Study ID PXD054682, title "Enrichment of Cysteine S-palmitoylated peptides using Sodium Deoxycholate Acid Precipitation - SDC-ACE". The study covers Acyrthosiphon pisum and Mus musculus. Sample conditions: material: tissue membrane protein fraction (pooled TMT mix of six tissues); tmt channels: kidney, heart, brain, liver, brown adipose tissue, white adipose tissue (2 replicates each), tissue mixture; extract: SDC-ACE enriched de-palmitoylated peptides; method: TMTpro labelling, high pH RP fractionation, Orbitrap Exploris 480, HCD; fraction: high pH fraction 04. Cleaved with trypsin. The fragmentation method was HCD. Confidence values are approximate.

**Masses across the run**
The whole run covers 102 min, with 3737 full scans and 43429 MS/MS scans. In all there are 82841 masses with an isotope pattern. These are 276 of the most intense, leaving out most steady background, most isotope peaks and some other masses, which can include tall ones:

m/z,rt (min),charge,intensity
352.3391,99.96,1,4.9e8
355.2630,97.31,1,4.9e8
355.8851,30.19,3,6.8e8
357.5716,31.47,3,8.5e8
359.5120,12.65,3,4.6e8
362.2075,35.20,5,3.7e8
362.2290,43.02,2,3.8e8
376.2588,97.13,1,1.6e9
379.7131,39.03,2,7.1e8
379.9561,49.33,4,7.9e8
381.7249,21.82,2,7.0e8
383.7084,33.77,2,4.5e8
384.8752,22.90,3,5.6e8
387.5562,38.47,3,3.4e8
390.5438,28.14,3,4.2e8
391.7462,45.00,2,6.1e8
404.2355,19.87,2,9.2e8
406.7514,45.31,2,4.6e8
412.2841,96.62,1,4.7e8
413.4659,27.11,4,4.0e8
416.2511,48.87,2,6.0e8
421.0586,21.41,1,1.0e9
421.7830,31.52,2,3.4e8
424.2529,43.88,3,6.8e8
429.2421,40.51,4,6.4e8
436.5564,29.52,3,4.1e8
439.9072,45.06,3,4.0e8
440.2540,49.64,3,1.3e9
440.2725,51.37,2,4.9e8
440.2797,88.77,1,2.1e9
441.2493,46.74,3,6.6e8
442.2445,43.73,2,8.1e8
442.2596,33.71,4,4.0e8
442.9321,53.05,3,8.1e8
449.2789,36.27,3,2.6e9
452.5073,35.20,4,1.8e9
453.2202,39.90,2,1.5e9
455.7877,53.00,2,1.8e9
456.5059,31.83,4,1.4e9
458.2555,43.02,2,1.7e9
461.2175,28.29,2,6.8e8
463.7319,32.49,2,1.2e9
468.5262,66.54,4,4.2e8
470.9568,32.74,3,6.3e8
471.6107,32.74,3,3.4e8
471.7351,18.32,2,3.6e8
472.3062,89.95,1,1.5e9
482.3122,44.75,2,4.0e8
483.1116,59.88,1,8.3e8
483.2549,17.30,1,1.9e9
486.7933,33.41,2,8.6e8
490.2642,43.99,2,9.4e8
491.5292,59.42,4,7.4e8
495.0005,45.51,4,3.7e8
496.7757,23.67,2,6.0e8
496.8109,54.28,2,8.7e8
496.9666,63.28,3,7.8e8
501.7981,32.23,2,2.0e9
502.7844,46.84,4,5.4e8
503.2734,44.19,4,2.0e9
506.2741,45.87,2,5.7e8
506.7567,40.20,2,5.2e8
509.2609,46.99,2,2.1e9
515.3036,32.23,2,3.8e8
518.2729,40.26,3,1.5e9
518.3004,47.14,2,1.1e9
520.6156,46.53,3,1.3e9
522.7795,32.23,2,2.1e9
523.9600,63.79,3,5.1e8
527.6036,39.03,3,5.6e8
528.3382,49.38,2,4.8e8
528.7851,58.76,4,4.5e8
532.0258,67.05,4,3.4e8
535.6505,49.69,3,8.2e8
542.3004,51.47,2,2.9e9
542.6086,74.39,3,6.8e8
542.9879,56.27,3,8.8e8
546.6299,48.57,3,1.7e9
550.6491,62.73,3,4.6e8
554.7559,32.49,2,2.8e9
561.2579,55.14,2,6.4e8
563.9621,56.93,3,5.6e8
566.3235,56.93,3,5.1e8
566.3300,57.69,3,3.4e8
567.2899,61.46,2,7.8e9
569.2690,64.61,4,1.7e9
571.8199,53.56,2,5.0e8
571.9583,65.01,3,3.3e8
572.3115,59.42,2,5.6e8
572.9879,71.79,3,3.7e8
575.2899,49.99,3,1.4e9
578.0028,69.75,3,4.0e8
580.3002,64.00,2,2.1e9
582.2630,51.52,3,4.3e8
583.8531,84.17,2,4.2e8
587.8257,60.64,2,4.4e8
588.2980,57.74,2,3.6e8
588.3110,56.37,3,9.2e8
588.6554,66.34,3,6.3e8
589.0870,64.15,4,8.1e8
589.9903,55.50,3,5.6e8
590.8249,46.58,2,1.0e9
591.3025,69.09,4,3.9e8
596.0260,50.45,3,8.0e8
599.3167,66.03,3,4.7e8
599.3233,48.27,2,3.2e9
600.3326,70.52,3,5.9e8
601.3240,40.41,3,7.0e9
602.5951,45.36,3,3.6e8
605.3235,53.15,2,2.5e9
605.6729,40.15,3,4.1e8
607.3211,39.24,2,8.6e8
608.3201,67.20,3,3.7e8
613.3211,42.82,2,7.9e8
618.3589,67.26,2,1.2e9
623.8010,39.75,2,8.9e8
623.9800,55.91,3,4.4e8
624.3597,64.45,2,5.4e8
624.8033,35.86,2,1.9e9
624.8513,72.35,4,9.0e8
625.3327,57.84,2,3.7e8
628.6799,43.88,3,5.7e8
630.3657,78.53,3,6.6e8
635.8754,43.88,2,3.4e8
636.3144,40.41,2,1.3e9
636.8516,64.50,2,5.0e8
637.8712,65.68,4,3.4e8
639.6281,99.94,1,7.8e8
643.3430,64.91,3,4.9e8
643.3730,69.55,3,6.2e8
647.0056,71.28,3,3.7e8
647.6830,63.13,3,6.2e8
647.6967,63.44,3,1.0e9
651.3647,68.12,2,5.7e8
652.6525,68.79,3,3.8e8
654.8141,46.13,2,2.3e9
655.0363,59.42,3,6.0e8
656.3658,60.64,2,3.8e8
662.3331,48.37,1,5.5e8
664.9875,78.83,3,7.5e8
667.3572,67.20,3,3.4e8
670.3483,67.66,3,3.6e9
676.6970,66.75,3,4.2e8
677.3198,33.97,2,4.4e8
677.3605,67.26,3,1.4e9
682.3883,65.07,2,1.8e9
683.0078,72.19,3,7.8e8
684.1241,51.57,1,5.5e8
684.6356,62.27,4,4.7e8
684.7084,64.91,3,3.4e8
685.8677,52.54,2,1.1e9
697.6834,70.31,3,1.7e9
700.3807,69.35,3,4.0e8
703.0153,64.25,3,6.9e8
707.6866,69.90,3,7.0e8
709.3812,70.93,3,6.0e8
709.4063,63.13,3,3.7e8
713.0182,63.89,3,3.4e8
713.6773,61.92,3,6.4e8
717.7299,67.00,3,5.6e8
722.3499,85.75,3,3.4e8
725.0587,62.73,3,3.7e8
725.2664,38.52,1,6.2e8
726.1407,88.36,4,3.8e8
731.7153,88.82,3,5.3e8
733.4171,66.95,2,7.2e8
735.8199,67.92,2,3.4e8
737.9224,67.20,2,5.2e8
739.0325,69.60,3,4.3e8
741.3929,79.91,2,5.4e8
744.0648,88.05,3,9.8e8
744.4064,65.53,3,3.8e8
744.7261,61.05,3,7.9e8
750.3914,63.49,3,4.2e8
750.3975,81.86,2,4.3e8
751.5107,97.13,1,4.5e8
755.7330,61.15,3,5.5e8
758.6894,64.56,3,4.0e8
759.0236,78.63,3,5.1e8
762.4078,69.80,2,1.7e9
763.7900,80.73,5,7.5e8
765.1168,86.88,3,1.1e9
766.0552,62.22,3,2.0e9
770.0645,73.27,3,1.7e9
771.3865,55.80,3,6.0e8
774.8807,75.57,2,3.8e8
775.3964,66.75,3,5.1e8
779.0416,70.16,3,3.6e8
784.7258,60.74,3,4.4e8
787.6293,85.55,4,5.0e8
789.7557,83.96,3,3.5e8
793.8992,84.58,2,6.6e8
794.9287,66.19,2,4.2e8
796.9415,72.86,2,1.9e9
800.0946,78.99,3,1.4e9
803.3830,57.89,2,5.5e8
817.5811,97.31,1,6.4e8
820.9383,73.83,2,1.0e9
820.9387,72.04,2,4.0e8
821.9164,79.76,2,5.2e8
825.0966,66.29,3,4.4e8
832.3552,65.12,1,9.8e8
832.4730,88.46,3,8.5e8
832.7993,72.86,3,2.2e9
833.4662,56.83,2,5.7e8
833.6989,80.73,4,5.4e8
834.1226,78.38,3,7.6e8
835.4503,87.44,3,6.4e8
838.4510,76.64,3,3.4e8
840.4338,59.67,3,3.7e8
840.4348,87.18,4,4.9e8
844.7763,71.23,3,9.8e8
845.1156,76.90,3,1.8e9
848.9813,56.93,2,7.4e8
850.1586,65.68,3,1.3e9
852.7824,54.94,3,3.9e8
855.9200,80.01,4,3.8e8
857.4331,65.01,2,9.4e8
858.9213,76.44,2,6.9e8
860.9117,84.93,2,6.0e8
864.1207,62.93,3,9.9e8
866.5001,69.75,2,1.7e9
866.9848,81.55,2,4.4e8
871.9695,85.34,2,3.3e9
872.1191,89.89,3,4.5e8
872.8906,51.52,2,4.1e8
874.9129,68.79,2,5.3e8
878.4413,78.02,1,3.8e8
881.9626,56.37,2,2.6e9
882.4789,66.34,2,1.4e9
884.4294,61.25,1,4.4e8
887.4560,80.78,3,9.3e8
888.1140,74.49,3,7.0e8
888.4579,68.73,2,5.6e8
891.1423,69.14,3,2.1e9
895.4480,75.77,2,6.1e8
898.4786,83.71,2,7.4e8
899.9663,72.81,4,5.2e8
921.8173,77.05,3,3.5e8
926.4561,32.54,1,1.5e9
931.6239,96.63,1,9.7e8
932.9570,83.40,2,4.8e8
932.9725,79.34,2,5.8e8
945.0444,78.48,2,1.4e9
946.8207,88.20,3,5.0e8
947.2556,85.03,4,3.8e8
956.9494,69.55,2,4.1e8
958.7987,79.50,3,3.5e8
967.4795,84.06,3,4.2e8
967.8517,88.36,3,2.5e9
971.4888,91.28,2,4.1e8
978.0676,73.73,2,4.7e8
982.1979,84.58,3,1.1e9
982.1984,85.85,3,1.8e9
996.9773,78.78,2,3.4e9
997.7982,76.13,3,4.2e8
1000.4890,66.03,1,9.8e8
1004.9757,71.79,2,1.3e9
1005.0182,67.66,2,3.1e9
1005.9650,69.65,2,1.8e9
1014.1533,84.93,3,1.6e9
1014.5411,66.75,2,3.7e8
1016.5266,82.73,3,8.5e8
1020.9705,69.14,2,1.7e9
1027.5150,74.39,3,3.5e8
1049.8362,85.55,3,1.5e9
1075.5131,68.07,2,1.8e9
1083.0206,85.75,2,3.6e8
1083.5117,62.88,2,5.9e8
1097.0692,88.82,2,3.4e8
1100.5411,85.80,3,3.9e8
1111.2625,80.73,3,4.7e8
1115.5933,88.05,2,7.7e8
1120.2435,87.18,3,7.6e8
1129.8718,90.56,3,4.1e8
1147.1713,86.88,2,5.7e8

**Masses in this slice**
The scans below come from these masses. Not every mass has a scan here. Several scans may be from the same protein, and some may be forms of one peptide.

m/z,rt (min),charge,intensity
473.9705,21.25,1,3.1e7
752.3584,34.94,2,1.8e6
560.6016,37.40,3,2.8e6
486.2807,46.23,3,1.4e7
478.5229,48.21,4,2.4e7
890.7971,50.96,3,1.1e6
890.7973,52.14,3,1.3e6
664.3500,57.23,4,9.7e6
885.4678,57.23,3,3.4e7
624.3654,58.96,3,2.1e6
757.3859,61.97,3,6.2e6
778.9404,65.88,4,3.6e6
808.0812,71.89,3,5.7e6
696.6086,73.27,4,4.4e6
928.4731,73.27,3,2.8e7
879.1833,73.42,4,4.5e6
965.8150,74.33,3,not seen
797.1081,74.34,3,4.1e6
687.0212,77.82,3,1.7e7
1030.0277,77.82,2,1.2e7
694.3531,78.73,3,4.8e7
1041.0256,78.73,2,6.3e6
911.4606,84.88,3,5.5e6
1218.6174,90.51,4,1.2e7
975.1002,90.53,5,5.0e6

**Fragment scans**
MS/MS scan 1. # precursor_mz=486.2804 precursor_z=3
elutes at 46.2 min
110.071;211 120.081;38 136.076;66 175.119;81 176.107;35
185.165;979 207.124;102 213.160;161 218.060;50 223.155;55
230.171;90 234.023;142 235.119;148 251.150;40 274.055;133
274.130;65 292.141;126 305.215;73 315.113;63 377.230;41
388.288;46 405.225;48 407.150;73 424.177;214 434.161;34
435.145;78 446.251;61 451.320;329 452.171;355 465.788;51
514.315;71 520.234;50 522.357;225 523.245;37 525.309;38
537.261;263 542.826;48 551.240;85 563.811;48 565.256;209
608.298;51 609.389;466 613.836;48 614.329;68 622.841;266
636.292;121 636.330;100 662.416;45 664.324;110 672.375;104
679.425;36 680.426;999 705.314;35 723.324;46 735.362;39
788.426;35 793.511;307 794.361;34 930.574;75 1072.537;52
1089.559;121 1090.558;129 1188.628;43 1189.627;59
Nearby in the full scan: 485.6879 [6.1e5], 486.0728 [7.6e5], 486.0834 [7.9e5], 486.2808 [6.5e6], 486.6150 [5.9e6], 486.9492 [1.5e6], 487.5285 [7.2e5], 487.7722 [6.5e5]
Candidate: LVC[+57.0215]GPHIASAK[+304.2071] - confident
Source protein: Titin (Ttn, A2ASS6)
Assignments: y4 = 680.426; a2 = 185.165; y3 = 609.389; internal C[+57.0215]GPH = 452.171; y1 = 451.320; y5 = 793.511; y9++ = 622.841; y2 = 522.357; Imm-H = 110.071; b2 = 213.160; internal PH = 235.119; internal GPH = 292.141; b6 = 664.324; y10++ = 672.375; internal PH-CO = 207.124; a6 = 636.330; y6 = 930.574; tag ion = 305.215; y7++ = 514.315; y9-NH3++ = 614.329; internal C[+57.0215]GP = 315.113; internal HI-CO = 223.155; y6++ = 465.788; internal C[+57.0215]G = 218.060; y9-H2O++ = 613.836; internal GPHI = 405.225; y8++ = 542.826; y4-H2O = 662.416; internal HI = 251.150

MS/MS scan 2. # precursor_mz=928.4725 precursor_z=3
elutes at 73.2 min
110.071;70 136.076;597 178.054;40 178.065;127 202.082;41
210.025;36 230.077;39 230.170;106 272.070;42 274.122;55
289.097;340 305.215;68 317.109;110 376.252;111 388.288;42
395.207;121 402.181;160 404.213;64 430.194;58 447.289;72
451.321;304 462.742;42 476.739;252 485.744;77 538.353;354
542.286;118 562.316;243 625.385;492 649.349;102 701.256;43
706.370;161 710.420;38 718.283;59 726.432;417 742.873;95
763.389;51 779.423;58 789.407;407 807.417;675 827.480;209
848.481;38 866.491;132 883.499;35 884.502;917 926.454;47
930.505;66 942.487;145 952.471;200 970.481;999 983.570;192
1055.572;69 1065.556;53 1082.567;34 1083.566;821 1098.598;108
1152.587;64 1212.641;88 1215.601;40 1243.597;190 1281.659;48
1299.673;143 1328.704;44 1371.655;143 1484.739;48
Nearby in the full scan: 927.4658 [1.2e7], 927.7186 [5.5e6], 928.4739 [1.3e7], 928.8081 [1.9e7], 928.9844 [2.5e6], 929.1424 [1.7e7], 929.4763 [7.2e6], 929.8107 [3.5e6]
Candidate: [+304.2071]-AADSGTYIC[+57.0215]QLSNDVGTTSSK[+304.2071] - confident
Source protein: Titin (Ttn, A2ASS6)
Assignments: b7 = 970.481; y6 = 884.502; b8 = 1083.566; b6 = 807.417; Imm-Y = 136.076; y3 = 625.385; y4 = 726.432; b6-H2O = 789.407; y2 = 538.353; internal C[+57.0215]Q = 289.097; y1 = 451.321; b3 = 562.316; y5 = 827.480; b7-H2O = 952.471; y7 = 983.570; b9 = 1243.597; b5 = 706.370; internal IC[+57.0215]Q = 402.181; a7 = 942.487; b10 = 1371.655; y10 = 1299.673; y6-H2O = 866.491; b1 = 376.252; internal SND = 317.109; y8 = 1098.598; b4 = 649.349; y9 = 1212.641; b2 = 447.289; a8 = 1055.572; tag ion = 305.215; a6 = 779.423; internal LSND = 430.194; internal IC[+57.0215] = 274.122; b8-H2O = 1065.556; b11 = 1484.739; y10-H2O = 1281.659; internal SN = 202.082; a9 = 1215.601; internal ND = 230.077

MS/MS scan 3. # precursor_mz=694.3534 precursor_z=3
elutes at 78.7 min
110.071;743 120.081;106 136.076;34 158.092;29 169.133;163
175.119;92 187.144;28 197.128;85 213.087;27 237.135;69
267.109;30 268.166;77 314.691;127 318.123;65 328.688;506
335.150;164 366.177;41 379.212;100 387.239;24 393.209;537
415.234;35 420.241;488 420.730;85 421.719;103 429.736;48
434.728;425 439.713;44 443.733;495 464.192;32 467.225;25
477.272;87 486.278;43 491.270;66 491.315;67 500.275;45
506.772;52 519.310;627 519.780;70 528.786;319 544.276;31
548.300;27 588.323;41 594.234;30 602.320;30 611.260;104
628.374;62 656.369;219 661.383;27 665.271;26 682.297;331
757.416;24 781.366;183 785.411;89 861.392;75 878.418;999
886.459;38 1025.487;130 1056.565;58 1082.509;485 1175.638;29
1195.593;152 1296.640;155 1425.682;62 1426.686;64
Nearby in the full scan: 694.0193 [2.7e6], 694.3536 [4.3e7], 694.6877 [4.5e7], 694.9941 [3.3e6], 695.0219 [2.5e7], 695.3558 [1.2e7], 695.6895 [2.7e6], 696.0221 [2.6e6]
Candidate: [+304.2071]-DVHETLGFPVAFEC[+57.0215]R - confident
Source protein: Titin (Ttn, A2ASS6)
Assignments: y7 = 878.418; Imm-H = 110.071; b2 = 519.310; b4++ = 393.209; b3++ = 328.688; b5++ = 443.733; b1 = 420.241; y9 = 1082.509; b5-H2O++ = 434.728; y5 = 682.297; b7++ = 528.786; b3 = 656.369; y6 = 781.366; y2 = 335.150; internal PV-CO = 169.133; y11 = 1296.640; y10 = 1195.593; y8 = 1025.487; Imm-F = 120.081; y4 = 611.260; y1 = 175.119; b4 = 785.411; internal PV = 197.128; internal PVA = 268.166; y7-NH3 = 861.392; b7-H2O++ = 519.780; internal VH = 237.135; a2 = 491.315; b6-H2O++ = 491.270; y2-NH3 = 318.123; y12 M+1 = 1426.686; y12 = 1425.682; a3 = 628.374; b7 = 1056.565; b6++ = 500.275; y7++ = 439.713; internal VHE = 366.177; b5 = 886.459; internal LGFP = 415.234; y3 = 464.192; internal PVAFE = 544.276; y4-NH3 = 594.234; internal HE = 267.109; b8++ = 602.320; y1-NH3 = 158.092; y5-NH3 = 665.271; internal VHET = 467.225; a4 = 757.416

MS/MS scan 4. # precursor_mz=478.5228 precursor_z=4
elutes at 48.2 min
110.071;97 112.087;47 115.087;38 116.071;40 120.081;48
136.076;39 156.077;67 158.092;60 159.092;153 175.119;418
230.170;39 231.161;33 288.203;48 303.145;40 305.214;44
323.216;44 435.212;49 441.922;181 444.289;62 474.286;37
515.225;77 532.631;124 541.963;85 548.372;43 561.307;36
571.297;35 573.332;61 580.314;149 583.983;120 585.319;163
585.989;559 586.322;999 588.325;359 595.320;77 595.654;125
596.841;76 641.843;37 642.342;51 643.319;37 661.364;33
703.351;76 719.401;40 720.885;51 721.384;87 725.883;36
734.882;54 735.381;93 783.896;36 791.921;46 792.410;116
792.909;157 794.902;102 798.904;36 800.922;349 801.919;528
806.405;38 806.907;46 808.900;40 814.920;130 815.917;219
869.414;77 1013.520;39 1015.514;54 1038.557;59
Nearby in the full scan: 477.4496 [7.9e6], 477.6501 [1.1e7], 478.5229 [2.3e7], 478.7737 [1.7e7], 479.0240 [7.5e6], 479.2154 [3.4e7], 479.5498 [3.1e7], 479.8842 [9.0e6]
Candidate: [+304.2071]-REEGK[+304.2071]DNWIR - confident
Source protein: Titin (Ttn, A2ASS6)
Assignments: y1 = 175.119; y4 = 588.325; b6+++ = 441.922; Imm-W = 159.092; b8+++ = 541.963; y7++ = 596.841; y5 = 703.351; b2-NH3 = 573.332; y1-NH3 = 158.092; y2 = 288.203; Imm-R-NH3 = 112.087; tag ion = 305.214; b3 = 719.401; y3 = 474.286; y9++ = 725.883; y4-NH3 = 571.297; y8++ = 661.364; b1++ = 231.161

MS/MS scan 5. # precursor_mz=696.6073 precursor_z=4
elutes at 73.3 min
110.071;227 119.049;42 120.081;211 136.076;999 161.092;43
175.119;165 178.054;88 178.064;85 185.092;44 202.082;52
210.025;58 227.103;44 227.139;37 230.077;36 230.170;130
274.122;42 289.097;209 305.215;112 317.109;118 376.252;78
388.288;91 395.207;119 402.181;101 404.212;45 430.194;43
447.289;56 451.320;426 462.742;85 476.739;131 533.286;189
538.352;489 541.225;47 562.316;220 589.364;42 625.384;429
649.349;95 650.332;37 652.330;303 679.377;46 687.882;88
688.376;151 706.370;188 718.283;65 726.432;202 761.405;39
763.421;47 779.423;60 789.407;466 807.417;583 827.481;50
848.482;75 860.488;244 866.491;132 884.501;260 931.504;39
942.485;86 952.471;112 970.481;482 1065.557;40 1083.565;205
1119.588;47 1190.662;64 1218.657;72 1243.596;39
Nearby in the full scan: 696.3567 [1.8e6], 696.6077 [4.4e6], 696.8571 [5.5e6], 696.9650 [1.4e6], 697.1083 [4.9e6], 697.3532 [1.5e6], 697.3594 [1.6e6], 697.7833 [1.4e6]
The same neutral mass as scan 2, at another charge and at about the same time. Recurring here: that scan's b8, b9, y1, y2, y3, y4, y5 and y6.
Candidate: [+304.2071]-AADSGTYIC[+57.0215]QLSNDVGTTSSK[+304.2071] - confident
Source protein: Titin (Ttn, A2ASS6)
Assignments: Imm-Y = 136.076; b6 = 807.417; y2 = 538.352; b7 = 970.481; b6-H2O = 789.407; y3 = 625.384; y1 = 451.320; y6 = 884.501; b3 = 562.316; internal C[+57.0215]Q = 289.097; b8 = 1083.565; y4 = 726.432; b5 = 706.370; y6-H2O = 866.491; internal SND = 317.109; tag ion = 305.215; b7-H2O = 952.471; internal IC[+57.0215]Q = 402.181; b4 = 649.349; a7 = 942.485; b1 = 376.252; a6 = 779.423; b2 = 447.289; internal SN = 202.082; y5 = 827.481; internal LSND = 430.194; internal IC[+57.0215] = 274.122; b8-H2O = 1065.557; b9 = 1243.596; internal ND = 230.077

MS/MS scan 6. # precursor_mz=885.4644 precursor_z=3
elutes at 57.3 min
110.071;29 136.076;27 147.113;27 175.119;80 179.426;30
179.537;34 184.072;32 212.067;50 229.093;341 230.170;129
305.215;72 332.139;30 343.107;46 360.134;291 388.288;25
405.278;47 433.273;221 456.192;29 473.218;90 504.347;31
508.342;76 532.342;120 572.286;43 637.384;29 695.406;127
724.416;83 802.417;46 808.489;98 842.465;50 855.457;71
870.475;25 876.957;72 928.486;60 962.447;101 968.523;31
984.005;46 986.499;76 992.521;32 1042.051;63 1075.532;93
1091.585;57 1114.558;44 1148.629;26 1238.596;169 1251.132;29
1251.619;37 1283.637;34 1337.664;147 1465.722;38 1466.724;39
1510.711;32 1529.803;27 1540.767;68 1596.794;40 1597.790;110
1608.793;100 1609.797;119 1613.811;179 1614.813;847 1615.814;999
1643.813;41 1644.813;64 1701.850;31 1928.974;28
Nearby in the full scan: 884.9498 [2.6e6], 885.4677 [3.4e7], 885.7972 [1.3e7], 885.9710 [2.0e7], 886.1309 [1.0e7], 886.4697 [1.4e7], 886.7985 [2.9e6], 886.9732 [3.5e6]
Candidate: NNMIVVQGDK[+304.2071]HQMMSEGK[+304.2071] - confident
Source protein: Titin (Ttn, A2ASS6)
Assignments: b2 = 229.093; b3 = 360.134; b4 = 473.218; y4 = 724.416; y2 = 508.342; y6 = 986.499; tag ion = 305.215; y5 = 855.457; y13++ = 1042.051; y11++ = 928.486; y14++ = 1091.585; b2-NH3 = 212.067; y9++ = 842.465; b3-NH3 = 343.107; y12-NH3++ = 984.005; y7 = 1114.558; b5 = 572.286; y8 = 1251.619; y12++ = 992.521; a3 = 332.139; y3 = 637.384; Imm-H = 110.071; b4-NH3 = 456.192

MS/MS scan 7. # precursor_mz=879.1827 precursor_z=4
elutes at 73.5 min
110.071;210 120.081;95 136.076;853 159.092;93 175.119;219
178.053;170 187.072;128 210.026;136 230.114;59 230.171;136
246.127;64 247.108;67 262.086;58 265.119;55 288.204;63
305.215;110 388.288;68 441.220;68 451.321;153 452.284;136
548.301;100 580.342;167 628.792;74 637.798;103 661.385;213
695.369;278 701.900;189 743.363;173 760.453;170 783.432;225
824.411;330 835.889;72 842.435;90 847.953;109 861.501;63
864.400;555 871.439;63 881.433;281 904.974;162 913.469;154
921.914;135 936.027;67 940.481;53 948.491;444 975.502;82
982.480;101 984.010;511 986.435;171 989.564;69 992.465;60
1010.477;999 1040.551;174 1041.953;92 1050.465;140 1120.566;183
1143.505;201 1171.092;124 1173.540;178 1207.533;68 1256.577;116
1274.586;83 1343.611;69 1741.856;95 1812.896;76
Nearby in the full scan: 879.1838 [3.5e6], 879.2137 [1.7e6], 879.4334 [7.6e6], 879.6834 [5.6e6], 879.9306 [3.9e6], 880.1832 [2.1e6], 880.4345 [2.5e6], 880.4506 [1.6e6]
Candidate: [+304.2071]-FQDEGEYTC[+57.0215]LASNEYGK[+304.2071]AVC[+57.0215]SAHLR - confident
Source protein: Titin (Ttn, A2ASS6)
Assignments: b6 = 1010.477; Imm-Y = 136.076; b5-NH3 = 864.400; y15++ = 984.010; y14++ = 948.491; b4 = 824.411; b5 = 881.433; b3 = 695.369; y11++ = 783.432; y1 = 175.119; Imm-H = 110.071; y10++ = 701.900; y17++ = 1120.566; b7 = 1173.540; y16++ = 1040.551; y6 = 743.363; b2 = 580.342; y13++ = 904.974; y8 = 913.469; b1 = 452.284; internal EG = 187.072; y18++ = 1171.092; b8-H2O = 1256.577; tag ion = 305.215; y12++ = 847.953; a6 = 982.480; Imm-F = 120.081; y7 = 842.435; b8 = 1274.586; y15-NH3++ = 975.502; internal YT-H2O = 247.108; y2 = 288.204; b6-H2O = 992.465; internal TC[+57.0215] = 262.086; internal YT = 265.119

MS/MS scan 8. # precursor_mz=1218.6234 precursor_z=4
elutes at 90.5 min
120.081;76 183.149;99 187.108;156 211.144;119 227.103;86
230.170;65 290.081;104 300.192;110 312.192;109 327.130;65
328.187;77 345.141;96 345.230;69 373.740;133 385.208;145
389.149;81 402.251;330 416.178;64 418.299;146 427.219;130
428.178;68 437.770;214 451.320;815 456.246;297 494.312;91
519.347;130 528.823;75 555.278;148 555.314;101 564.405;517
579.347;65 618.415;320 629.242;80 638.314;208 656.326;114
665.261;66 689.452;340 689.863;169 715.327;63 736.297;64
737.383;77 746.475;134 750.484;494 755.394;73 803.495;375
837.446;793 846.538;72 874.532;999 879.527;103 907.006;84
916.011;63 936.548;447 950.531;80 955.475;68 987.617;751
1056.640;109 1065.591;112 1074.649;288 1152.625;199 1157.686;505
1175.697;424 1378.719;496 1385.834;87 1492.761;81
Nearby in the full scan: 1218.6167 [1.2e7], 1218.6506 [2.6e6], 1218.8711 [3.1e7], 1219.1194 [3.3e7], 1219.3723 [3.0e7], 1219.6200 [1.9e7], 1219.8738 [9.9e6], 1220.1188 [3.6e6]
Candidate: [+304.2071]-LTVAGGAISTPLTDQTVAESQEAVFEC[+57.0215]EVANPESEGEWLK[+304.2071] - confident
Source protein: Titin (Ttn, A2ASS6)
Assignments: b7 = 874.532; y1 = 451.320; b8 = 987.617; y2 = 564.405; b10-H2O = 1157.686; y9 = 1378.719; y3 = 750.484; y5 = 936.548; b10 = 1175.697; b6 = 803.495; b4 = 689.452; b3 = 618.415; b9 = 1074.649; y7 = 1152.625; y9++ = 689.863; internal PLTDQ = 555.278; b1 = 418.299; b5 = 746.475; internal PLTD = 427.219; b2 = 519.347; internal PL = 211.144; internal PLTDQT = 656.326; y6 = 1065.591; internal TPL = 312.192; b9-H2O = 1056.640; internal EC[+57.0215] = 290.081; y4 = 879.527; internal PL-CO = 183.149; internal TDQ = 345.141; b12 = 1385.834; internal PE = 227.103; internal C[+57.0215]EV = 389.149; y10 = 1492.761; internal PESEGE = 629.242; Imm-F = 120.081; a7 = 846.538; internal NPES = 428.178; internal TDQ-H2O = 327.130; internal AESQ = 416.178

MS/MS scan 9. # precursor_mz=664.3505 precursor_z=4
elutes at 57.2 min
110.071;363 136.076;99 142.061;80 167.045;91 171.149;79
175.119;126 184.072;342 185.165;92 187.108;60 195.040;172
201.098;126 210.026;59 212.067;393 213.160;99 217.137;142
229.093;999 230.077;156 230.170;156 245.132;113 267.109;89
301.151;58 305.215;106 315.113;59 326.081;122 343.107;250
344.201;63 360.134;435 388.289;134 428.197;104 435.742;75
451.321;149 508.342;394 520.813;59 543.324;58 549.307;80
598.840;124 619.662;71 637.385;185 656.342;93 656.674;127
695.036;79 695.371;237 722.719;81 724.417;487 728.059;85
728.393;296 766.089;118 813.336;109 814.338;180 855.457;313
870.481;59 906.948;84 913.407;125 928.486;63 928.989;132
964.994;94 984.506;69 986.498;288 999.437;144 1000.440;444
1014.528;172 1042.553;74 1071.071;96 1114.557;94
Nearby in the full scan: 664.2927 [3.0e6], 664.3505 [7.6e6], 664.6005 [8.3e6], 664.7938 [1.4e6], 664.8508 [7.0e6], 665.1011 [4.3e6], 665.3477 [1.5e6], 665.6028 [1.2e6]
Same neutral mass as scan 6, in a different charge state and at about the same time. Recurring here: that scan's b3, y2, y3, y4, y5, y6, y7 and y11++.
Candidate: NNMIVVQGDK[+304.2071]HQMMSEGK[+304.2071] - confident
Source protein: Titin (Ttn, A2ASS6)
Assignments: b2 = 229.093; y4 = 724.417; b3 = 360.134; y2 = 508.342; b2-NH3 = 212.067; Imm-H = 110.071; y5 = 855.457; y6 = 986.498; b3-NH3 = 343.107; y3 = 637.385; y1 = 451.321; internal MI-CO = 217.137; y11++ M+1 = 928.989; a2 = 201.098; internal MI = 245.132; tag ion = 305.215; internal IV = 213.160; y7 = 1114.557; internal IV-CO = 185.165; y14+++ = 728.059; y13+++ = 695.036; internal MIV = 344.201; y11++ = 928.486

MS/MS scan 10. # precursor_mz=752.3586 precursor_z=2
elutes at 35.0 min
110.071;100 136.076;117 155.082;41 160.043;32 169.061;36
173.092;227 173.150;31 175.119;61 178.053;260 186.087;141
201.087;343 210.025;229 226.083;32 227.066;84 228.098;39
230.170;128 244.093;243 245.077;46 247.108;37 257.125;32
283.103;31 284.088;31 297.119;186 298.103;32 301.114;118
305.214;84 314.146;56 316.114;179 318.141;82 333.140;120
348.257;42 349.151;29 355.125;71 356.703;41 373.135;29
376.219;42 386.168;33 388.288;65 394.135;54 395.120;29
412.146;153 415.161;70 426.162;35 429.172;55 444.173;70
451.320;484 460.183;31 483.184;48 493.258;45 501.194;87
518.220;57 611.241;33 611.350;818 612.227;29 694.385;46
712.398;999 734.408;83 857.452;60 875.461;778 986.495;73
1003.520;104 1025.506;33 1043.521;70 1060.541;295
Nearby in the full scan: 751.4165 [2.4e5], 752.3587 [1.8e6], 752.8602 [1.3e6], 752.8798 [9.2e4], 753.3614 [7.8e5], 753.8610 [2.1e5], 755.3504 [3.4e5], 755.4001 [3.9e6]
Candidate: AEDQGQYTC[+57.0215]K[+304.2071] - confident
Source protein: Titin (Ttn, A2ASS6)
Assignments: y3 = 712.398; y2 = 611.350; y4 = 875.461; y1 = 451.320; b2 = 201.087; y6 = 1060.541; internal DQ = 244.093; a2 = 173.092; b3 = 316.114; internal QG = 186.087; internal DQG = 301.114; Imm-Y = 136.076; y5 = 1003.520; b5 = 501.194; internal ED-H2O = 227.066; tag ion = 305.214; y5-NH3 = 986.495; internal EDQ-H2O = 355.125; y6-NH3 = 1043.521; b4 = 444.173; y4-H2O = 857.452; internal QGQ = 314.146; internal DQGQ = 429.172; b5-H2O = 483.184; y3-H2O = 694.385; internal ED = 245.077; y5-H2O++ = 493.258; b4-H2O = 426.162; b6-H2O = 611.241; b3-H2O = 298.103; b6-NH3 = 612.227; internal EDQ = 373.135; internal GQY = 349.151

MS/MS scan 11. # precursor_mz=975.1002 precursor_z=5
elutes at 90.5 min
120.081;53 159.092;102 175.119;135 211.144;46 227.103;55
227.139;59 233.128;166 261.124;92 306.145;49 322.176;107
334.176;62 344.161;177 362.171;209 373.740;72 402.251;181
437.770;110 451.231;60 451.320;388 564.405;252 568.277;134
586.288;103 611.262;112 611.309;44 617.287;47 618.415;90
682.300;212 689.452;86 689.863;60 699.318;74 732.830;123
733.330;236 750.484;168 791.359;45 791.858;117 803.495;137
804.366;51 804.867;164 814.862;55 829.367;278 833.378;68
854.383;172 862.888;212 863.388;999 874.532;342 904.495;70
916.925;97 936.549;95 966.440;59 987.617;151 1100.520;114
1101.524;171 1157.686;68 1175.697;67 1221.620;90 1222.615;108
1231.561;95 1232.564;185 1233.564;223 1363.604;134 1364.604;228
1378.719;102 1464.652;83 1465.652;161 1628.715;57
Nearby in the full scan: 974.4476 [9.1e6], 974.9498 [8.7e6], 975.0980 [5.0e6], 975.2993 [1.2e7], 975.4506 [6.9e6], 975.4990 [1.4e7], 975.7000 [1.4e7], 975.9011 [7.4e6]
The same neutral mass as scan 8, at another charge and at about the same time. Recurring here: that scan's b8, b10, y1, y2, y3, y5, y9 and y9++.
Candidate: [+304.2071]-LTVAGGAISTPLTDQTVAESQEAVFEC[+57.0215]EVANPESEGEWLK[+304.2071] - fairly confident
Source protein: Titin (Ttn, A2ASS6)
Assignments: y1 = 451.320; b7 = 874.532; y2 = 564.405; y3 = 750.484; b8 = 987.617; b6 = 803.495; y9 = 1378.719; Imm-W = 159.092; y5 = 936.549; b3 = 618.415; b4 = 689.452; b10-H2O = 1157.686; b10 = 1175.697; y9++ = 689.863; Imm-F = 120.081

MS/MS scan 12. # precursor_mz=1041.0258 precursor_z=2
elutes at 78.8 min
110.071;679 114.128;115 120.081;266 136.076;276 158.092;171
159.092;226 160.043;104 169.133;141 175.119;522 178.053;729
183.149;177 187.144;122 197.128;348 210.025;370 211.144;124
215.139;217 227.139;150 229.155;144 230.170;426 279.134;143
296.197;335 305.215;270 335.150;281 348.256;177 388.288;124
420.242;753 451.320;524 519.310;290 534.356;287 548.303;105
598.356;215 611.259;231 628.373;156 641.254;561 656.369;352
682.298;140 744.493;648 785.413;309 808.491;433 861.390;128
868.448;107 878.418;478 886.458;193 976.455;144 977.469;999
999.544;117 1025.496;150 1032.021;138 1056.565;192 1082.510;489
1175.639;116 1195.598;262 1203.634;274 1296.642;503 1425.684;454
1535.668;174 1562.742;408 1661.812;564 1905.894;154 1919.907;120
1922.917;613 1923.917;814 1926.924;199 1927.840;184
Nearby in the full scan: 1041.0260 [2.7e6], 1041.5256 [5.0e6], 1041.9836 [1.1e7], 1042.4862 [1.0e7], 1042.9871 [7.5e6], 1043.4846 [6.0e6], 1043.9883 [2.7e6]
Same neutral mass as scan 3, in a different charge state and at about the same time. Shared peaks include that scan's y4, y5, y7, y8, y9, y10, y11 and y12.
Candidate: [+304.2071]-DVHETLGFPVAFEC[+57.0215]R - confident
Source protein: Titin (Ttn, A2ASS6)
Assignments: b1 = 420.242; Imm-H = 110.071; y14 = 1661.812; y1 = 175.119; y11 = 1296.642; y9 = 1082.510; y7 = 878.418; y12 = 1425.684; y13 = 1562.742; b3 = 656.369; internal PV = 197.128; b4 = 785.413; b2 = 519.310; y2 = 335.150; b8 = 1203.634; tag ion = 305.215; Imm-F = 120.081; y10 = 1195.598; y4 = 611.259; internal TL = 215.139; b5 = 886.458; b7 = 1056.565; y1-NH3 = 158.092; a3 = 628.373; y8 = 1025.496; internal PV-CO = 169.133; y5 = 682.298; prec-H2O++ = 1032.021; y7-NH3 = 861.390; internal TL-CO = 187.144; b6 = 999.544; a8 = 1175.639; b5-H2O = 868.448

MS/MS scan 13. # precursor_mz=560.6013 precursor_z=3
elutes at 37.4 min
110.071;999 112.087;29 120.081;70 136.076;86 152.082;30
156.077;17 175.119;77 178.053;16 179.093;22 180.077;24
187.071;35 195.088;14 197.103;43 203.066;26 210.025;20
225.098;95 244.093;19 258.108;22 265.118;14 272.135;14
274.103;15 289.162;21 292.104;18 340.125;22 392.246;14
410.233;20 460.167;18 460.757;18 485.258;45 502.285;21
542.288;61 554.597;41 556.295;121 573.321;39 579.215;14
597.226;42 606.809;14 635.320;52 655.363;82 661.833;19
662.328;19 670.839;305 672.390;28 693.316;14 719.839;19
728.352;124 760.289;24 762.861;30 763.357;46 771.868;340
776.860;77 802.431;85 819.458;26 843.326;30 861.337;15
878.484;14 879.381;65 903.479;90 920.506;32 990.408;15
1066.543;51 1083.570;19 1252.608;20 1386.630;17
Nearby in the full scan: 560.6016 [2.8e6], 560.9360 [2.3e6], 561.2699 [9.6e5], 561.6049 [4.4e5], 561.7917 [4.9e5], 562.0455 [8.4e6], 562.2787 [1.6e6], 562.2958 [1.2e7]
Candidate: HSDAGEYTFVAGRNR - confident
Source protein: Titin (Ttn, A2ASS6)
Assignments: Imm-H = 110.071; y14++ = 771.868; y12++ = 670.839; y13++ = 728.352; y5-NH3 = 556.295; b2 = 225.098; y8-NH3 = 903.479; Imm-Y = 136.076; y7-NH3 = 802.431; y6-NH3 = 655.363; y1 = 175.119; Imm-F = 120.081; y9++ = 542.288; y11++ = 635.320; y9-NH3 = 1066.543; y14-NH3++ = 763.357; y4-NH3 = 485.258; a2 = 197.103; b6 = 597.226; prec-H2O+++ = 554.597; y5 = 573.321; internal DA = 187.071; y8 = 920.506; y14-H2O++ = 762.861; b8-H2O = 843.326; Imm-R-NH3 = 112.087; y6 = 672.390; y7 = 819.458; internal SD = 203.066; b7 = 760.289; b3 = 340.125; internal AGE = 258.108; y2 = 289.162; y4 = 502.285; y11-NH3 = 1252.608; y7++ = 410.233; y12-NH3++ = 662.328; y12-H2O++ = 661.833; internal DAG = 244.093; y13-NH3++ = 719.839; y9 = 1083.570; y8++ = 460.757; internal SDA = 274.103; b8 = 861.337; y10++ = 606.809; internal YT = 265.118; b6-H2O = 579.215; y2-NH3 = 272.135

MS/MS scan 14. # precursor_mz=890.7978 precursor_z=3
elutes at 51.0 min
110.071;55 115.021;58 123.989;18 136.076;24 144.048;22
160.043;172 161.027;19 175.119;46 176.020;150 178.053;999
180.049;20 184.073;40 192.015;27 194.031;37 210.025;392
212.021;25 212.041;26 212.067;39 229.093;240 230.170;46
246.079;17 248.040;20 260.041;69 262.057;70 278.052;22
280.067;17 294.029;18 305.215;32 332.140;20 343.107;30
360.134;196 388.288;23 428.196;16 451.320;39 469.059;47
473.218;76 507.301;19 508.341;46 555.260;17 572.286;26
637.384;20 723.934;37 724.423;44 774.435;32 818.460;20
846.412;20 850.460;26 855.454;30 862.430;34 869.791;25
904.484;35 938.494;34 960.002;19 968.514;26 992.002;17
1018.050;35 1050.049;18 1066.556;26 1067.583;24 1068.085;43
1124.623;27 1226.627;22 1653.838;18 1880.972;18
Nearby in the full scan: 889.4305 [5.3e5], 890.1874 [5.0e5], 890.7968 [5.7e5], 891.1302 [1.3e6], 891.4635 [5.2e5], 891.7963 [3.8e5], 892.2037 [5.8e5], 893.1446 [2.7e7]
Compared with scan 9, this peptide measures about 16.00 Da heavier. The peaks in common include that scan's b2, b3, y1, y2, y3, y4 and y5.
Candidate: NNMIVVQGDK[+304.2071]HQM[+15.9949]MSEGK[+304.2071] - fairly confident; else NNMIVVQGDK[+304.2071]HQMM[+15.9949]SEGK[+304.2071] - doubtful
The fragments leave the site open.
Source protein: Titin (Ttn, A2ASS6)
Assignments (first sequence): b2 = 229.093; b3 = 360.134; b4 = 473.218; Imm-H = 110.071; y2 = 508.341; y4 = 724.423; b2-NH3 = 212.067; y1 = 451.320; y13-CH4SO++ = 1018.050; y6-CH4SO = 938.494; tag ion = 305.215; y5 = 855.454; b3-NH3 = 343.107; y7-CH4SO = 1066.556; b5 = 572.286; y9++ = 850.460; y9-CH4SO++ = 818.460; a3 = 332.140; y3 = 637.384; y13++ = 1050.049; y12-NH3++ = 992.002; b5-NH3 = 555.260

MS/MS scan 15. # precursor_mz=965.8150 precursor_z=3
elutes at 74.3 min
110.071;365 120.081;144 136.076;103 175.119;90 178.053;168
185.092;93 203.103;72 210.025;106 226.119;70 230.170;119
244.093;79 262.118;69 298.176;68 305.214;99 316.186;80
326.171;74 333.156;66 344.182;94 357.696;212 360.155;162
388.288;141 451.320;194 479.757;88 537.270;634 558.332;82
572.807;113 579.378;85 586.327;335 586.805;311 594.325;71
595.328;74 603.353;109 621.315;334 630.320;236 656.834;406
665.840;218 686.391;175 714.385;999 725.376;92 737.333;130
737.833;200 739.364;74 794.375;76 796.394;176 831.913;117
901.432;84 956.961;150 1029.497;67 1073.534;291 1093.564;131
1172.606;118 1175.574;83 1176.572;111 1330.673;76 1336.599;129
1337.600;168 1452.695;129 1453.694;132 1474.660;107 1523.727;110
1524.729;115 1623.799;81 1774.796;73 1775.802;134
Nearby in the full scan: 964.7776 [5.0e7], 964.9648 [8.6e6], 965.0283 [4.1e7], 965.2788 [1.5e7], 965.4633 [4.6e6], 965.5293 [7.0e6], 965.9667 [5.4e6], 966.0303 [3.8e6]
Candidate: M[+15.9949]SDAGK[+304.2071]YTVVAGGNMSTANLFVEGR - tentative
Source protein: Titin (Ttn, A2ASS6), if the peptide is right
Assignments: b7++ = 537.270; b7 = 1073.534; Imm-F = 120.081; y14 M+1 = 1453.694; y10 = 1093.564; y14 = 1452.695; y15 M+1 = 1524.729; y15 = 1523.727; Imm-Y = 136.076; tag ion = 305.214; y1 = 175.119

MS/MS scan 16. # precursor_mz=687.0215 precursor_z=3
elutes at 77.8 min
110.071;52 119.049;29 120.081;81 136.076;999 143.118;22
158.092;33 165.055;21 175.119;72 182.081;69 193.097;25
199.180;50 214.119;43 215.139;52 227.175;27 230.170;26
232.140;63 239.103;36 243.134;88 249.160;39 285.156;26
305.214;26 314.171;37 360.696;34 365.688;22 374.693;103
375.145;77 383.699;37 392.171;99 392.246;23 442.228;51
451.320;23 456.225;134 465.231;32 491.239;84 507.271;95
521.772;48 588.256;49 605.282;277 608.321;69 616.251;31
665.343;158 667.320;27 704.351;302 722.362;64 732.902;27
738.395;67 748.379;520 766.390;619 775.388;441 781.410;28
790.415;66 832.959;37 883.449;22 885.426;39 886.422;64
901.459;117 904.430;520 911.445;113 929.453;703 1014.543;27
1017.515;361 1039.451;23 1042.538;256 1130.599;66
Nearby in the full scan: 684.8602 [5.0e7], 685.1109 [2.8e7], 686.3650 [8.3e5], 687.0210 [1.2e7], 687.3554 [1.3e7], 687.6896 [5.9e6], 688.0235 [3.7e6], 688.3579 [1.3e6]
Candidate: [+304.2071]-SDTGTYIIEAVNVC[+57.0215]GR - confident
Source protein: Titin (Ttn, A2ASS6)
Assignments: Imm-Y = 136.076; b6 = 929.453; b5 = 766.390; b5-H2O = 748.379; y8 = 904.430; y7 = 775.388; y9 = 1017.515; y6 = 704.351; y5 = 605.282; b7 = 1042.538; b4 = 665.343; a6 = 901.459; b6-H2O = 911.445; y3 = 392.171; b2 = 507.271; internal IE = 243.134; y4 = 491.239; y3-NH3 = 375.145; y1 = 175.119; b3 = 608.321; a5 = 738.395; y10 = 1130.599; y8-H2O = 886.422; y2 = 232.140; internal IE-CO = 215.139; internal II-CO = 199.180; y5-NH3 = 588.256; internal VN = 214.119; internal IEA = 314.171; y1-NH3 = 158.092; internal II = 227.175; a7 = 1014.543; tag ion = 305.214; internal AVN = 285.156; b1 = 392.246

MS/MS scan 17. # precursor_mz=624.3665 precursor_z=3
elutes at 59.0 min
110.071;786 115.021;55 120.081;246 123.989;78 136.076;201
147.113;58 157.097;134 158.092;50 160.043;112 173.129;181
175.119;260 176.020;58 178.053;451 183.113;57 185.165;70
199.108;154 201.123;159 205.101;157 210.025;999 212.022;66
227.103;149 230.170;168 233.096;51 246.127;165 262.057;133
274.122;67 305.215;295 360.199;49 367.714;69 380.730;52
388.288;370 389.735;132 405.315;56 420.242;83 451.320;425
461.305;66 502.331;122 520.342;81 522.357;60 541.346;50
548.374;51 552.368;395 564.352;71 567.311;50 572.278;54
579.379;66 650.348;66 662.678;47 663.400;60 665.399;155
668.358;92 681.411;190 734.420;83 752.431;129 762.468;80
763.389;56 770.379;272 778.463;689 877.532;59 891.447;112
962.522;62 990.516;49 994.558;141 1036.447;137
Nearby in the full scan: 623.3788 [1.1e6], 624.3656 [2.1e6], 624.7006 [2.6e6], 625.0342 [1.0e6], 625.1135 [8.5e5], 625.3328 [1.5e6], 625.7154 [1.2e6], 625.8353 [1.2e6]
Candidate: TMK[+304.2071]SIEVPETK[+304.2071] - confident
Source protein: Titin (Ttn, A2ASS6)
Assignments: y4 = 778.463; y1 = 451.320; y2 = 552.368; tag ion = 305.215; y3 = 681.411; a2 = 205.101; b3 = 665.399; b6 = 994.558; y4++ = 389.735; b4 = 752.431; b4-H2O = 734.420; internal K[+304.2071]SIE = 762.468; b4-H2O++ = 367.714; y3-H2O = 663.400; y5 = 877.532; y4-H2O++ = 380.730; b2 = 233.096

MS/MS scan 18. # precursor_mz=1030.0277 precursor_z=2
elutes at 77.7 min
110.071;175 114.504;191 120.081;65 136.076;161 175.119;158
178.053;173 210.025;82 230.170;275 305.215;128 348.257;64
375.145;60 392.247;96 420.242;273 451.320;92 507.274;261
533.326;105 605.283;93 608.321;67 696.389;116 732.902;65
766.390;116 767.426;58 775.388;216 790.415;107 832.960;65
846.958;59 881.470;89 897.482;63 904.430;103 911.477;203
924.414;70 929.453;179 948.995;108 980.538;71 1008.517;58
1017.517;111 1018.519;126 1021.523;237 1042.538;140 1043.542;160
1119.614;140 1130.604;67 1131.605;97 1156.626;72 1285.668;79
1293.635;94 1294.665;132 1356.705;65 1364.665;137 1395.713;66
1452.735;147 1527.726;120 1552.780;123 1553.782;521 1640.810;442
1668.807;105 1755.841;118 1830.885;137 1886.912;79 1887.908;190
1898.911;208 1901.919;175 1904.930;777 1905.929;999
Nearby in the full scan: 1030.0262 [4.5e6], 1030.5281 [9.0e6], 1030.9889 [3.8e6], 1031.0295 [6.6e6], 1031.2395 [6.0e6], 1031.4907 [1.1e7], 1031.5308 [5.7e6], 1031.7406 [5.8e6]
Same neutral mass as scan 16, at another charge and at about the same time. The peaks in common include scan 16's b6, b7, y1, y5, y7, y8, y9 and y10.
Candidate: [+304.2071]-SDTGTYIIEAVNVC[+57.0215]GR - confident
Source protein: Titin (Ttn, A2ASS6)
Assignments: b2 = 507.274; prec-NH3++ = 1021.523; y7 = 775.388; b6 = 929.453; Imm-Y = 136.076; b7 M+1 = 1043.542; y1 = 175.119; b7 = 1042.538; tag ion = 305.215; y9 M+1 = 1018.519; y14 = 1552.780; b5 = 766.390; y9 = 1017.517; y8 = 904.430; b1 = 392.247; y5 = 605.283; b3 = 608.321; y10 = 1130.604; y3-NH3 = 375.145

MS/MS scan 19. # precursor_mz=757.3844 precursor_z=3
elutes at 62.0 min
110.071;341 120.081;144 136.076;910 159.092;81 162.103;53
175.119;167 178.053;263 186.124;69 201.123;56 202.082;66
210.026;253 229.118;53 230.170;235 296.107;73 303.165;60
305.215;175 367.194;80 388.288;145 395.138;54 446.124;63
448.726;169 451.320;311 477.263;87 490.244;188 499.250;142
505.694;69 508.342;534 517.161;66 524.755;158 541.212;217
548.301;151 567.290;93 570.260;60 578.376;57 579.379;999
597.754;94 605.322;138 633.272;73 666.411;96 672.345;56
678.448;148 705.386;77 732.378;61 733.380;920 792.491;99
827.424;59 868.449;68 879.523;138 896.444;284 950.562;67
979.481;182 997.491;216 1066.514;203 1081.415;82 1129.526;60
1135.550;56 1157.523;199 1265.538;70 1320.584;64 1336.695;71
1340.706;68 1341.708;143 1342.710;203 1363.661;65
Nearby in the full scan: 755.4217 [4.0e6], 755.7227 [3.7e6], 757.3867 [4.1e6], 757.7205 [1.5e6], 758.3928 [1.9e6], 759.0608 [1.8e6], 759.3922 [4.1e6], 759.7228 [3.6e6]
Candidate: [+304.2071]-GDAGQYTC[+57.0215]YASNVAGK[+304.2071] - confident
Source protein: Titin (Ttn, A2ASS6)
Assignments: y3 = 579.379; b5 = 733.380; Imm-Y = 136.076; y2 = 508.342; y1 = 451.320; b6 = 896.444; b7 = 997.491; b8 = 1157.523; b7-H2O = 979.481; tag ion = 305.215; b3 = 548.301; y4 = 678.448; b4 = 605.322; y6 = 879.523; y5 = 792.491; b2 = 477.263; a5 = 705.386; a6 = 868.449; y7 = 950.562; internal SN = 202.082; b9 = 1320.584; a8 = 1129.526; internal C[+57.0215]YA = 395.138

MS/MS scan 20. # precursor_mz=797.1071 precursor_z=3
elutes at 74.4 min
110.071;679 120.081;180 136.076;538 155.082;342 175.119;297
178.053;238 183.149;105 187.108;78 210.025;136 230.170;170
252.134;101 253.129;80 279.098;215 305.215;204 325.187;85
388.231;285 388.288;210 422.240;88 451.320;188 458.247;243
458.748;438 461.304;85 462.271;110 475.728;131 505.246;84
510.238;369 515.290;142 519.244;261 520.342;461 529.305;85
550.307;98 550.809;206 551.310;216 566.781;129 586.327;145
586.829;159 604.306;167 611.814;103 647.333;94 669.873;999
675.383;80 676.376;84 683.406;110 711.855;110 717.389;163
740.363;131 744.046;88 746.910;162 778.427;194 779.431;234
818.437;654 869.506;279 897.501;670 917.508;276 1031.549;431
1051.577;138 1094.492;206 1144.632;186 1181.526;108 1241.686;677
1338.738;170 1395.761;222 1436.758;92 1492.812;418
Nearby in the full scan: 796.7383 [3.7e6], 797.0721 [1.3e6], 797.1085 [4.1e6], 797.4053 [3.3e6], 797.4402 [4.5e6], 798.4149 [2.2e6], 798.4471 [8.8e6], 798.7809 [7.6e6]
Candidate: SK[+304.2071]YDVPGPPLNVTITDVNR - confident
Source protein: Titin (Ttn, A2ASS6)
Assignments: y12++ = 669.873; y11 = 1241.686; b5 = 897.501; y7 = 818.437; Imm-Y = 136.076; b2 = 520.342; y9 = 1031.549; y14 = 1492.812; internal PG = 155.082; y1 = 175.119; y3 = 388.231; a5 = 869.506; y8 = 917.508; y13 = 1395.761; internal YD = 279.098; tag ion = 305.215; y10 = 1144.632; y12 = 1338.738; y5 = 604.306; y6 = 717.389; y14++ = 746.910; b7 = 1051.577; internal PGPPL = 462.271; b3 = 683.406; y4++ = 252.134; internal PPLN = 422.240; internal PLN = 325.187

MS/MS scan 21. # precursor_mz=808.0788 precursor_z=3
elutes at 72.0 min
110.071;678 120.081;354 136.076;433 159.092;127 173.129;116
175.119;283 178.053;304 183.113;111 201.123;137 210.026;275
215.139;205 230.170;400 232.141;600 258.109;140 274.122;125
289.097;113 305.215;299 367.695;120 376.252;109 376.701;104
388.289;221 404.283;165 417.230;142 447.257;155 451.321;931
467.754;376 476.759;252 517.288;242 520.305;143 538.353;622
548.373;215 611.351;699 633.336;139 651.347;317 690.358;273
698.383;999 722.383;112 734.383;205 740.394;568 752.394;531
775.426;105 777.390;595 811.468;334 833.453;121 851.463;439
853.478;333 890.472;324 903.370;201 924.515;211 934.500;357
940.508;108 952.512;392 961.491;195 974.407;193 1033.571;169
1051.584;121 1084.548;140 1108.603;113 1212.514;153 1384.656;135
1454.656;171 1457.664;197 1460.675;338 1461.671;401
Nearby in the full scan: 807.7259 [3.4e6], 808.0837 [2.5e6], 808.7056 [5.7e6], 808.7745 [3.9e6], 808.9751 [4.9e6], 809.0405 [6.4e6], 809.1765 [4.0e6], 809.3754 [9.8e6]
Candidate: [+304.2071]-AGSMTVTVGETC[+57.0215]ALEC[+57.0215]K[+304.2071] - confident
Source protein: Titin (Ttn, A2ASS6)
Assignments: y1 = 451.321; y2 = 611.351; y11-H2O++ = 777.390; y3 = 740.394; b5 = 752.394; b6 = 851.463; b7 = 952.512; b7-H2O = 934.500; y4 = 853.478; b4 = 651.347; tag ion = 305.215; y5 = 924.515; b5-H2O = 734.383; b8-H2O = 1033.571; b3 = 520.305; y6 = 1084.548; b4-H2O = 633.336; b6-H2O = 833.453; b8 = 1051.584; b9 = 1108.603; y3-H2O = 722.383; b1 = 376.252

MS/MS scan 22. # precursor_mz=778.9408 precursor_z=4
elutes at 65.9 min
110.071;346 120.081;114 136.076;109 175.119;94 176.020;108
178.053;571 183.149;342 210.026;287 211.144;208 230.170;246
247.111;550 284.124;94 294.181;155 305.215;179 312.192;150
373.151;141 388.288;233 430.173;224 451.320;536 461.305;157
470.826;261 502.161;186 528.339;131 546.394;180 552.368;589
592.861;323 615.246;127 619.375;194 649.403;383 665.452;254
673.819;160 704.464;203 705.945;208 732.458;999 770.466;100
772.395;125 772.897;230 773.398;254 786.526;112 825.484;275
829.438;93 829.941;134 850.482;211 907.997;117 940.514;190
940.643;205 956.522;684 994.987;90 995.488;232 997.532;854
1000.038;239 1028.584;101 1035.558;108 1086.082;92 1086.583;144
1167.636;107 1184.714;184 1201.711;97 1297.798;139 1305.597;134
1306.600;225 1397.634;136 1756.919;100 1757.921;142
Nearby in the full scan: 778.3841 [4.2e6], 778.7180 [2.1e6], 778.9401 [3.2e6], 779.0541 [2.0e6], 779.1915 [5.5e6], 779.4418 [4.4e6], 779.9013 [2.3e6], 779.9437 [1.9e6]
Candidate: LK[+304.2071]GEPLTASPDC[+57.0215]EIIEDGK[+304.2071]K[+304.2071] - confident
Source protein: Titin (Ttn, A2ASS6)
Assignments: b4 = 732.458; y11++ = 956.522; y1 = 451.320; y6++ = 649.403; y5++ = 592.861; y3++ = 470.826; y12++ = 1000.038; y9++ = 850.482; y7++ = 705.945; y3 = 940.643; a4 = 704.464; internal K[+304.2071]GE = 619.375; internal PDC[+57.0215]E = 502.161; y5 = 1184.714; b2 = 546.394; tag ion = 305.215; internal PLT-H2O = 294.181; internal PLT = 312.192; y14++ M+1 = 1086.583; y6 = 1297.798; y4++ = 528.339; internal PDC[+57.0215]EI = 615.246; y10++ = 907.997; y13++ = 1035.558; y8++ = 770.466; b9 = 1201.711; internal GEP = 284.124; y14++ = 1086.082

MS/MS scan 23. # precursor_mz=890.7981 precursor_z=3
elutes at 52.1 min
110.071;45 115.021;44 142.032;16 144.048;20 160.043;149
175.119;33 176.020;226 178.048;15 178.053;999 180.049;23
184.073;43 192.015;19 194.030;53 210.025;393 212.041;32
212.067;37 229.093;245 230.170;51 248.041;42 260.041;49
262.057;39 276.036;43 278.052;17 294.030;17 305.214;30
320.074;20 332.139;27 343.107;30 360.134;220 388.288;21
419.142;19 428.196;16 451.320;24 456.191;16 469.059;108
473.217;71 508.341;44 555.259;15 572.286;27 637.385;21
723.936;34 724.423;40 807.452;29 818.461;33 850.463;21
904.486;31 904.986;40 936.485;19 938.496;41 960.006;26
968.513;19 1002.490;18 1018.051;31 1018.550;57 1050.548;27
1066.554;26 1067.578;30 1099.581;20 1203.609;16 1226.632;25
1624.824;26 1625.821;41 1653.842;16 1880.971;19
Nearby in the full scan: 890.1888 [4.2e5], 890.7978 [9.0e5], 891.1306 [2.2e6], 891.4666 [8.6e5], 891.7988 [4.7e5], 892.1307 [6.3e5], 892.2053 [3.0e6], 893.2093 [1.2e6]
Same precursor as scan 14. Shared peaks include that scan's b3, b4, b5, y1, y2, y3, y4 and y9++.
Candidate: NNMIVVQGDK[+304.2071]HQM[+15.9949]MSEGK[+304.2071] - tentative; else NNMIVVQGDK[+304.2071]HQMM[+15.9949]SEGK[+304.2071] - tentative
The fragments leave the site open.
Source protein: Titin (Ttn, A2ASS6)
Assignments (first sequence): b2 = 229.093; b3 = 360.134; b4 = 473.217; Imm-H = 110.071; y2 = 508.341; y6-CH4SO = 938.496; y11-CH4SO++ M+1 = 904.986; y4 = 724.423; b2-NH3 = 212.067; y9-CH4SO++ = 818.461; y11-CH4SO++ = 904.486; tag ion = 305.214; y14-CH4SO++ = 1067.578; b3-NH3 = 343.107; b5 = 572.286; a3 = 332.139; y7-CH4SO = 1066.554; y1 = 451.320; y9++ = 850.463; y3 = 637.385; y14++ = 1099.581; y11++ = 936.485; y6 = 1002.490; y8-CH4SO = 1203.609; b4-NH3 = 456.191; b5-NH3 = 555.259

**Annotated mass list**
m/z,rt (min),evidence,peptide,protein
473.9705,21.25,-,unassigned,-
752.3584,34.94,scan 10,AEDQGQYTC[+57.0215]K[+304.2071],Ttn
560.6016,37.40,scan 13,HSDAGEYTFVAGRNR,Ttn
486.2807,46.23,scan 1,LVC[+57.0215]GPHIASAK[+304.2071],Ttn
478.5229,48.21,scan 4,[+304.2071]-REEGK[+304.2071]DNWIR,Ttn
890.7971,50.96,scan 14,NNMIVVQGDK[+304.2071]HQM[+15.9949]MSEGK[+304.2071] (site uncertain),Ttn
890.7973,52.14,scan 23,NNMIVVQGDK[+304.2071]HQM[+15.9949]MSEGK[+304.2071] (site uncertain),Ttn
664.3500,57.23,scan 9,NNMIVVQGDK[+304.2071]HQMMSEGK[+304.2071],Ttn
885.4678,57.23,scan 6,NNMIVVQGDK[+304.2071]HQMMSEGK[+304.2071],Ttn
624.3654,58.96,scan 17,TMK[+304.2071]SIEVPETK[+304.2071],Ttn
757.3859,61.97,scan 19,[+304.2071]-GDAGQYTC[+57.0215]YASNVAGK[+304.2071],Ttn
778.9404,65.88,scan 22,LK[+304.2071]GEPLTASPDC[+57.0215]EIIEDGK[+304.2071]K[+304.2071],Ttn
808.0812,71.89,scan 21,[+304.2071]-AGSMTVTVGETC[+57.0215]ALEC[+57.0215]K[+304.2071],Ttn
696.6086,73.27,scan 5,[+304.2071]-AADSGTYIC[+57.0215]QLSNDVGTTSSK[+304.2071],Ttn
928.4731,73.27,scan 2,[+304.2071]-AADSGTYIC[+57.0215]QLSNDVGTTSSK[+304.2071],Ttn
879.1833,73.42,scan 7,[+304.2071]-FQDEGEYTC[+57.0215]LASNEYGK[+304.2071]AVC[+57.0215]SAHLR,Ttn
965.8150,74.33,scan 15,M[+15.9949]SDAGK[+304.2071]YTVVAGGNMSTANLFVEGR (uncertain),"Ttn, if the peptide is right"
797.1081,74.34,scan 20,SK[+304.2071]YDVPGPPLNVTITDVNR,Ttn
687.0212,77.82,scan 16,[+304.2071]-SDTGTYIIEAVNVC[+57.0215]GR,Ttn
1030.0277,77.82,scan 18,[+304.2071]-SDTGTYIIEAVNVC[+57.0215]GR,Ttn
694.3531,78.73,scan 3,[+304.2071]-DVHETLGFPVAFEC[+57.0215]R,Ttn
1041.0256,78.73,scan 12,[+304.2071]-DVHETLGFPVAFEC[+57.0215]R,Ttn
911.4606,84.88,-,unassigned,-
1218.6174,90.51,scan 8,[+304.2071]-LTVAGGAISTPLTDQTVAESQEAVFEC[+57.0215]EVANPESEGEWLK[+304.2071],Ttn
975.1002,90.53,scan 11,[+304.2071]-LTVAGGAISTPLTDQTVAESQEAVFEC[+57.0215]EVANPESEGEWLK[+304.2071],Ttn

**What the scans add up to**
- Scans 1, 2, 3, 4, 5, 6, 7, 8, 9, 10, 11, 12, 13, 14, 16, 17, 18, 19, 20, 21, 22 and 23: 15 peptides of Titin (Ttn, A2ASS6). These scans cover residues 2621-2660, 2893-2903, 3218-3232, 3573-3597, 5720-5740, 6598-6614, 8012-8026, 8165-8180, 9617-9627, 9696-9705, 13574-13593, 14736-14753, 14975-14993, 15120-15129 and 15545-15560 of its 35213 residues. Scan 15 may belong here too.